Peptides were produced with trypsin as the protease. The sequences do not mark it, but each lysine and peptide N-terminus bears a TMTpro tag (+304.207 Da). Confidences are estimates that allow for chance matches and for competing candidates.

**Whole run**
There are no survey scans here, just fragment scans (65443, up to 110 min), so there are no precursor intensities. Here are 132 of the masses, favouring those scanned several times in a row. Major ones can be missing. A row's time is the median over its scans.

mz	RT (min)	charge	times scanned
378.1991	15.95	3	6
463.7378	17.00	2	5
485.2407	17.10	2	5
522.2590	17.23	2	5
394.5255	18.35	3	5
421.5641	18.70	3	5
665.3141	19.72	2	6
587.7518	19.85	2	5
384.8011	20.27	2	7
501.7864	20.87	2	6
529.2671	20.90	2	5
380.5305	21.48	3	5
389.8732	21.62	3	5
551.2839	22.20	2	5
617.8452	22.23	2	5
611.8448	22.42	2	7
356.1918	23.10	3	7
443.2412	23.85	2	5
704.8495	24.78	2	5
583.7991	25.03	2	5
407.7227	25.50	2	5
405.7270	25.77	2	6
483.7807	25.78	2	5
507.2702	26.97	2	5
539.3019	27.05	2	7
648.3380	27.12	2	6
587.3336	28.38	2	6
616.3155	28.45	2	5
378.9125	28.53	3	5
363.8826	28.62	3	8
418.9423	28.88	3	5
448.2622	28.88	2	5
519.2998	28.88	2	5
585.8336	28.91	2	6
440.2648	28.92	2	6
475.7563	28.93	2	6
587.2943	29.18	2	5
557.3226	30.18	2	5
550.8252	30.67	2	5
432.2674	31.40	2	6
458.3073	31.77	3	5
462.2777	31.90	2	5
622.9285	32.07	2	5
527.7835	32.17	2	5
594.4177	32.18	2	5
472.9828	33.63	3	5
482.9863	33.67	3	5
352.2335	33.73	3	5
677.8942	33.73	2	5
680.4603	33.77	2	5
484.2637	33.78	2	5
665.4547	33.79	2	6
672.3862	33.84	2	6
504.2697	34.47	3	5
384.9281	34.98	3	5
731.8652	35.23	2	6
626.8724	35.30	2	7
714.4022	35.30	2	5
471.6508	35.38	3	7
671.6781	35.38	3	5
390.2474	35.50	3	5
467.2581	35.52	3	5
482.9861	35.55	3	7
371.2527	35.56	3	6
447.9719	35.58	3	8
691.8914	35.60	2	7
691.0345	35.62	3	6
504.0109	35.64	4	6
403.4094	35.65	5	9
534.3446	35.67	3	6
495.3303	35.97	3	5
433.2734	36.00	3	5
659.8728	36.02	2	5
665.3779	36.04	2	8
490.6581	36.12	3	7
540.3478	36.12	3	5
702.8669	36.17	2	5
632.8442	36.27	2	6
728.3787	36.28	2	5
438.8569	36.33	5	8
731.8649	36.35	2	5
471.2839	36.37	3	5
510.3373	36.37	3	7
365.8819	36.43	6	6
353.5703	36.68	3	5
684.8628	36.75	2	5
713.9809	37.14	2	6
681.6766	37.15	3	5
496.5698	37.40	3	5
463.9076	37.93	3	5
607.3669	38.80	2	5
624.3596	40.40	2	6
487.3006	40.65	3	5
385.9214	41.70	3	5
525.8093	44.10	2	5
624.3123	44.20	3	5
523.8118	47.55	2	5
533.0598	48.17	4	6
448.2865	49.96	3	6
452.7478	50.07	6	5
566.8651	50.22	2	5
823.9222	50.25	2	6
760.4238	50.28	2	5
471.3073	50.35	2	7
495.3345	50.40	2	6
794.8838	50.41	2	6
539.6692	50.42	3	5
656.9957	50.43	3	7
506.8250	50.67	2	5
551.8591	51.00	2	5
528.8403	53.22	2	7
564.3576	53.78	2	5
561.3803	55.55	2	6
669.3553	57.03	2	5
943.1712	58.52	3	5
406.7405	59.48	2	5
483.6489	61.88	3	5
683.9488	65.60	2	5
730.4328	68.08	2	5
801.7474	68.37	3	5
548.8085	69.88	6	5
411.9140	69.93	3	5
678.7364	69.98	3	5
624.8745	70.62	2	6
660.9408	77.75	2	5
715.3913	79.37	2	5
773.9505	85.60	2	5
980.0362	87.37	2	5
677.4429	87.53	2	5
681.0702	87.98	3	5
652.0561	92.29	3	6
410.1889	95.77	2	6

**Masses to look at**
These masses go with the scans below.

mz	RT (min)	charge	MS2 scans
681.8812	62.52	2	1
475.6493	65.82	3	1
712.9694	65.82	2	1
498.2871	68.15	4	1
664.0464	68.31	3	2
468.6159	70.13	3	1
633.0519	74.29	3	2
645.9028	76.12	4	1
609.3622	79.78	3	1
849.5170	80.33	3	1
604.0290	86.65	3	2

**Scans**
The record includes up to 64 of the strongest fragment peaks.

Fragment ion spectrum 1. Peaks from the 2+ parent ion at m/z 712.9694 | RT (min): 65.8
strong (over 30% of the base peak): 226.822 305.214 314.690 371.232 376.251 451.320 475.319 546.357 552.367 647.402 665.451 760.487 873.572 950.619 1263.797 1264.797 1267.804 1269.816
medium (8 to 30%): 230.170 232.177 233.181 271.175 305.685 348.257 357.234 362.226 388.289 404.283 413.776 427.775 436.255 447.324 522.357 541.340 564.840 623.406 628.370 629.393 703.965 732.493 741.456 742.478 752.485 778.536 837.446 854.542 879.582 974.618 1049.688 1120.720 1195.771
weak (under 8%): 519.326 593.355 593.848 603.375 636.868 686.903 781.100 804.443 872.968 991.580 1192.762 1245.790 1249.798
Assignment: AVATIITK, 0.99
Peak annotations: cleaved tag at 305.214, a1 at 348.257, b1 at 376.251, a2 at 447.324, y1 at 451.320, b2 at 475.319, b3 at 546.357, y2 at 552.367, b4-H2O at 629.393, b4 at 647.402, y3 at 665.451, prec-H2O++ at 703.965, a5 at 732.493, b5-H2O at 742.478, b5 at 760.487, y4 at 778.536, b6 at 873.572, y5 at 879.582, y6 at 950.619, b7 at 974.618, y7 at 1049.688
Further peaks fit a co-eluting peptide: VHSLLVTGDGTSLTK, charge 3, m/z 712.75; its peaks: b2 at 541.340, b3 at 628.370, b4 at 741.456, y4 at 752.485, b5 at 854.542

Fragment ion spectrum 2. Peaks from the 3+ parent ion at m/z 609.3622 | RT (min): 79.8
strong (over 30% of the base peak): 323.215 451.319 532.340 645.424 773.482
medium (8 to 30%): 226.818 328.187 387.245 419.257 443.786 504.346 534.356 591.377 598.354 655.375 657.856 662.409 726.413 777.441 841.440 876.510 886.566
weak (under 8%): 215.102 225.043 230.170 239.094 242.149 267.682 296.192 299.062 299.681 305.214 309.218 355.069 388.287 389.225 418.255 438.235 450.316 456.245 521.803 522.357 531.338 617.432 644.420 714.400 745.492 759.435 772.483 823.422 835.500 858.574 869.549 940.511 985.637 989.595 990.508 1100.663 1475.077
Assignment: NIIQLVDAGM[Oxidation]K, 0.99
Peak annotations: VD internal at 215.102, IQ internal at 242.149, y2-CH4SO++ at 267.682, y3-CH4SO++ at 296.192, y2++ at 299.681, cleaved tag at 305.214, y3++ at 328.187, b1 at 419.257, y1 at 451.319, QLVD internal at 456.245, a2 at 504.346, b2 at 532.340, y2-CH4SO at 534.356, y3-CH4SO at 591.377, y2 at 598.354, a3 at 617.432, b3 at 645.424, y3 at 655.375, y4 at 726.413, a4 at 745.492, b4 at 773.482, y5-CH4SO at 777.441, y5-H2O at 823.422, y5 at 841.440, a5 at 858.574, y6-CH4SO at 876.510, b5 at 886.566, y6 at 940.511, b6 at 985.637, y7-CH4SO at 989.595, b7 at 1100.663

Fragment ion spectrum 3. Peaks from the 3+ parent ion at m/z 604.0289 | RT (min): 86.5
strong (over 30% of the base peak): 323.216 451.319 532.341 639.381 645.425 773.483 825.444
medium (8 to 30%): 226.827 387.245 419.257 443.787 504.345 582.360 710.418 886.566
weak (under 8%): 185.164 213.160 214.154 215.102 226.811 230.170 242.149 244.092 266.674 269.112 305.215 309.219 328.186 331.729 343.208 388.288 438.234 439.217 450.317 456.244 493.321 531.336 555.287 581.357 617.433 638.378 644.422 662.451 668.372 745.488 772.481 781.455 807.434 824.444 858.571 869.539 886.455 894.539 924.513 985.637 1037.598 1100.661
Compared with scan 2, this peptide measures about 16.00 Da lighter. Recurring here: scan 2's b1, b2, b3, b4, b5, b6, b7 and y1. Moved by the same mass: that scan's y2 to 582.360, y3 to 639.381, y4 to 710.418, y5 to 825.444, y6 to 924.513.
Assignment: NIIQLVDAGMK, 0.99
Peak annotations: LV-CO internal at 185.164, LV internal at 213.160, IQ-CO internal at 214.154, VD internal at 215.102, IQ internal at 242.149, DAG internal at 244.092, cleaved tag at 305.215, LVD internal at 328.186, b1 at 419.257, y1 at 451.319, QLVD internal at 456.244, a2 at 504.345, b2 at 532.341, y2 at 582.360, a3 at 617.433, y3 at 639.381, b3 at 645.425, y4 at 710.418, a4 at 745.488, b4 at 773.483, y5-H2O at 807.434, y5 at 825.444, a5 at 858.571, b5-NH3 at 869.539, b5 at 886.566, y6 at 924.513, b6 at 985.637, y7 at 1037.598, b7 at 1100.661

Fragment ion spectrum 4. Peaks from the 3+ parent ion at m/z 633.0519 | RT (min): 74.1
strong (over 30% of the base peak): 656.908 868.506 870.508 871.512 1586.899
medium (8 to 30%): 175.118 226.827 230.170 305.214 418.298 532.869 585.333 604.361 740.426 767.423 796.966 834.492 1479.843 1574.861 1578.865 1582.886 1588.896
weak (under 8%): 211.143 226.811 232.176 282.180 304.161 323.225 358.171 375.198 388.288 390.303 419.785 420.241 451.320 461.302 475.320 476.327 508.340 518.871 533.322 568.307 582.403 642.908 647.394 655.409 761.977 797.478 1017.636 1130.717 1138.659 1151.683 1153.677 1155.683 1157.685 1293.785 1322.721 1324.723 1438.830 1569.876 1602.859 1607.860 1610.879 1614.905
Assignment: LGEYLKPLAER, 0.99
Peak annotations: y1 at 175.118, PLA internal at 282.180, y2 at 304.161, cleaved tag at 305.214, y3-NH3 at 358.171, y3 at 375.198, a1 at 390.303, b1 at 418.298, b2 at 475.320, y5-NH3 at 568.307, y5 at 585.333, b3 at 604.361, y8++ at 647.394, b6++ at 656.908, y10++ at 740.426, b8++ at 761.977, b4 at 767.423, y6 at 1017.636, y7 at 1130.717, y8 at 1293.785, y10 at 1479.843

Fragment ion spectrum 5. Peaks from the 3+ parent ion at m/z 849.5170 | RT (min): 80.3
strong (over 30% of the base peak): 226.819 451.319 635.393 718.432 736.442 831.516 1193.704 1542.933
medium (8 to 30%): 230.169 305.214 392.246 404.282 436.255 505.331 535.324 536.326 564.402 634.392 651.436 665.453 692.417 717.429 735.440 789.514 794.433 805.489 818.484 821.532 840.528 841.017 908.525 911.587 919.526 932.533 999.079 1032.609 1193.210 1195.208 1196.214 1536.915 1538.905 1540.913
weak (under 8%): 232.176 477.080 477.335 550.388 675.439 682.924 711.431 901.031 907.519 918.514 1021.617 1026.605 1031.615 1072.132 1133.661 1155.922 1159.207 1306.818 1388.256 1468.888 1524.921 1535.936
Assignment: VTIQADKGVDFLTVK, 0.99
Peak annotations: cleaved tag at 305.214, b1 at 404.282, y1 at 451.319, a2 at 477.335, b2 at 505.331, y2 at 550.388, y3 at 651.436, b7++ at 682.924, b8++ at 711.431, b10++ at 818.484, y11++ at 901.031, y5 at 911.587, b6 at 932.533, b13++ at 999.079, y13++ at 1021.617, y6 at 1026.605, y14++ at 1072.132

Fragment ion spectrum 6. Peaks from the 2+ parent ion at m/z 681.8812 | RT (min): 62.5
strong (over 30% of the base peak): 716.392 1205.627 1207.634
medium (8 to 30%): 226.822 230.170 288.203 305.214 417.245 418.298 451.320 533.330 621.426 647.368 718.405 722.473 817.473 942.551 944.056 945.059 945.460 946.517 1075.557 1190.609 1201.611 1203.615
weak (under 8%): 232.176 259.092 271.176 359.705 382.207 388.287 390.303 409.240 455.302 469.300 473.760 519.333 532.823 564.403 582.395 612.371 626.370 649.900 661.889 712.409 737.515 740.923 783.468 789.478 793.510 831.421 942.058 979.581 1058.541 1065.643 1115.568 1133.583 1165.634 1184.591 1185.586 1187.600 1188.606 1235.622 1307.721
Assignment: LNDAVEELR, 0.99
Peak annotations: y2-NH3 at 271.176, y2 at 288.203, cleaved tag at 305.214, a1 at 390.303, y3 at 417.245, b1 at 418.298, b3 at 647.368, y6 at 716.392, b4 at 718.405, a5 at 789.478, b5 at 817.473, y7 at 831.421, y8 at 945.460, b6 at 946.517, b7-NH3 at 1058.541, b7 at 1075.557
Further peaks fit a co-eluting peptide: KAEQWATGLK, charge 3, m/z 682.08; its peaks: y1 at 451.320, y2 at 564.403, y3 at 621.426, y4 at 722.473, y5 at 793.510, y9 at 1307.721

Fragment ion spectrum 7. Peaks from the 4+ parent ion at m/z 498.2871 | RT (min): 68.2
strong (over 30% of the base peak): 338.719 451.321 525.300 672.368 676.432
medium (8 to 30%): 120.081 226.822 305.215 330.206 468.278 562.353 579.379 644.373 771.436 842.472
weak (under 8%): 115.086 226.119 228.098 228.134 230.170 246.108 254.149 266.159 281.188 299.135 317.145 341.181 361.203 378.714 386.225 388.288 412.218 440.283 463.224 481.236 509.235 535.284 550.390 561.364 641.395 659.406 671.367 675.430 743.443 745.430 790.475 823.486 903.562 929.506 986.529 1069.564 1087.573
Assignment: YGFVASGTLNPQK, 0.99
Peak annotations: immonium F at 120.081, PQ internal at 226.119, SGT-H2O internal at 228.098, LN internal at 228.134, SGT internal at 246.108, cleaved tag at 305.215, ASGT internal at 317.145, y3-NH3++ at 330.206, y3++ at 338.719, a1 at 440.283, y1 at 451.321, b1 at 468.278, b2 at 525.300, y2-NH3 at 562.353, y2 at 579.379, a3 at 644.373, y3-NH3 at 659.406, b3 at 672.368, y3 at 676.432, a4 at 743.443, b4 at 771.436, y4 at 790.475, b5 at 842.472, y5 at 903.562, b6 at 929.506, b7 at 986.529, b8-H2O at 1069.564, b8 at 1087.573

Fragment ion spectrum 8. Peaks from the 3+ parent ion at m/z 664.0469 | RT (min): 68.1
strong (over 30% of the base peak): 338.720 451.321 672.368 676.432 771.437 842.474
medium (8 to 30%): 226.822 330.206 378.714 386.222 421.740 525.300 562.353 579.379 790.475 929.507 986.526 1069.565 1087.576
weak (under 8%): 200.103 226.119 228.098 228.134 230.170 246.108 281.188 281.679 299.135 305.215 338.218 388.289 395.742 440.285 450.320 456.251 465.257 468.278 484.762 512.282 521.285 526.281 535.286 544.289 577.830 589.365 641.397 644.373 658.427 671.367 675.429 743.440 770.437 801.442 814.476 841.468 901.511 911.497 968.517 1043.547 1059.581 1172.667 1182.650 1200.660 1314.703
Same neutral mass as scan 7, at another charge and at about the same time. Shared peaks include that scan's b6, b7, b8, y1, y2, y3, y3++ and y4.
Assignment: YGFVASGTLNPQK, 0.99
Peak annotations: PQ internal at 226.119, SGT-H2O internal at 228.098, LN internal at 228.134, SGT internal at 246.108, y2-NH3++ at 281.679, cleaved tag at 305.215, y3-NH3++ at 330.206, y3++ at 338.720, y4++ at 395.742, a1 at 440.285, y1 at 451.321, b1 at 468.278, b2 at 525.300, y2-NH3 at 562.353, y2 at 579.379, a3 at 644.373, b3 at 672.368, y3 at 676.432, a4 at 743.440, b4 at 771.437, y4 at 790.475, a5 at 814.476, b5 at 842.474, a6 at 901.511, b6-H2O at 911.497, b6 at 929.507, b7-H2O at 968.517, b7 at 986.526, a8 at 1059.581, b8-H2O at 1069.565, b8 at 1087.576, a9 at 1172.667, b9-H2O at 1182.650, b9 at 1200.660, b10 at 1314.703

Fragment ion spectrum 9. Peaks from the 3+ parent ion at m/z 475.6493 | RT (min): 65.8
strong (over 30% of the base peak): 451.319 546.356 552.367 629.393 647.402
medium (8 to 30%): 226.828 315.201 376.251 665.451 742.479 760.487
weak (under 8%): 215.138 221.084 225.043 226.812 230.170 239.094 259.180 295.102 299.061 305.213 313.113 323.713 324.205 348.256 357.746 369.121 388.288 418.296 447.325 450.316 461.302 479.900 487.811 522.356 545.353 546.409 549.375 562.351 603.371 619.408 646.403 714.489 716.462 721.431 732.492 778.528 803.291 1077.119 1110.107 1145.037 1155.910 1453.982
The same neutral mass as scan 1, in a different charge state and at about the same time. Recurring here: that scan's b1, b3, b4, b5, y1, y2, y3 and y4.
Assignment: AVATIITK, 0.99
Peak annotations: TI internal at 215.138, cleaved tag at 305.213, a1 at 348.256, b1 at 376.251, a2 at 447.325, y1 at 451.319, b3 at 546.356, y2 at 552.367, a4 at 619.408, b4-H2O at 629.393, b4 at 647.402, y3 at 665.451, a5 at 732.492, b5-H2O at 742.479, b5 at 760.487, y4 at 778.528

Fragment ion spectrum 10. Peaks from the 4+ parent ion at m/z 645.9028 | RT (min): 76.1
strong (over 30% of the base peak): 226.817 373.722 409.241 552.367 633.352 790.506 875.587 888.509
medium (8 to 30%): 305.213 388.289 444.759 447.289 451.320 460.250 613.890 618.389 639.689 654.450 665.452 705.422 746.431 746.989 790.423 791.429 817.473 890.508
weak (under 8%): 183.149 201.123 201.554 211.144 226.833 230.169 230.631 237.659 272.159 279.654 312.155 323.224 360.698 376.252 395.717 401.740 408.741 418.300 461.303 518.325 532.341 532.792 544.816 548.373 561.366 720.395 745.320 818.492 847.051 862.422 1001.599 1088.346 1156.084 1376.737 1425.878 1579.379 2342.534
Assignment: AAADLAAISGQKPLITK, 0.99
Peak annotations: PL-CO internal at 183.149, IS internal at 201.123, PL internal at 211.144, AIS internal at 272.159, cleaved tag at 305.213, b1 at 376.252, b2 at 447.289, y1 at 451.320, b3 at 518.325, y2 at 552.367, QK internal at 561.366, GQK internal at 618.389, b4 at 633.352, y6++ at 654.450, y3 at 665.452, SGQK internal at 705.422, b5 at 746.431, y8++ at 746.989, y9++ at 790.506, b6 at 817.473, y10++ at 847.051, y5 at 875.587, b7 at 888.509, b8 at 1001.599

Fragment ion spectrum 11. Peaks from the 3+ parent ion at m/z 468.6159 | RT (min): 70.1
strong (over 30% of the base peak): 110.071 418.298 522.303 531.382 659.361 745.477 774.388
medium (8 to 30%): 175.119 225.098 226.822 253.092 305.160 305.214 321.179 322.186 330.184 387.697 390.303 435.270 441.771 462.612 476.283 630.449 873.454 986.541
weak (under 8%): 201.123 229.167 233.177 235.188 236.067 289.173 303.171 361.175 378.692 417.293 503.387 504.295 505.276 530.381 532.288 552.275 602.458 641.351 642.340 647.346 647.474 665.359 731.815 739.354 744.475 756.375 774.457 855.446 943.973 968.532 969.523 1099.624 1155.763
Assignment: ILVDHSIFR, 0.99
Peak annotations: immonium H at 110.071, y1 at 175.119, SI internal at 201.123, HS internal at 225.098, DH internal at 253.092, y2-NH3 at 305.160, cleaved tag at 305.214, y5-H2O++ at 321.179, y2 at 322.186, y5++ at 330.184, y6-H2O++ at 378.692, y6++ at 387.697, a1 at 390.303, b1 at 418.298, y3 at 435.270, b5++ at 441.771, prec-H2O+++ at 462.612, b6-H2O++ at 476.283, a2 at 503.387, y4-H2O at 504.295, y4-NH3 at 505.276, y4 at 522.303, b2 at 531.382, a3 at 602.458, b3 at 630.449, y5-H2O at 641.351, y5-NH3 at 642.340, y5 at 659.361, b4 at 745.477, y6-H2O at 756.375, y6 at 774.388, y7-H2O at 855.446, y7 at 873.454, y8-H2O at 968.532, y8 at 986.541

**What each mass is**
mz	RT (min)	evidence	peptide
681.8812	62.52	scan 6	LNDAVEELR
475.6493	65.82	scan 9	AVATIITK
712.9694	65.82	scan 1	AVATIITK
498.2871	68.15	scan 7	YGFVASGTLNPQK
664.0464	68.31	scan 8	YGFVASGTLNPQK
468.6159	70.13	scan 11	ILVDHSIFR
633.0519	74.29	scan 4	LGEYLKPLAER
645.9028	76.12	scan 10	AAADLAAISGQKPLITK
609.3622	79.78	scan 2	NIIQLVDAGM[Oxidation]K
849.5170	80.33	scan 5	VTIQADKGVDFLTVK
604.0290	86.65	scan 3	NIIQLVDAGMK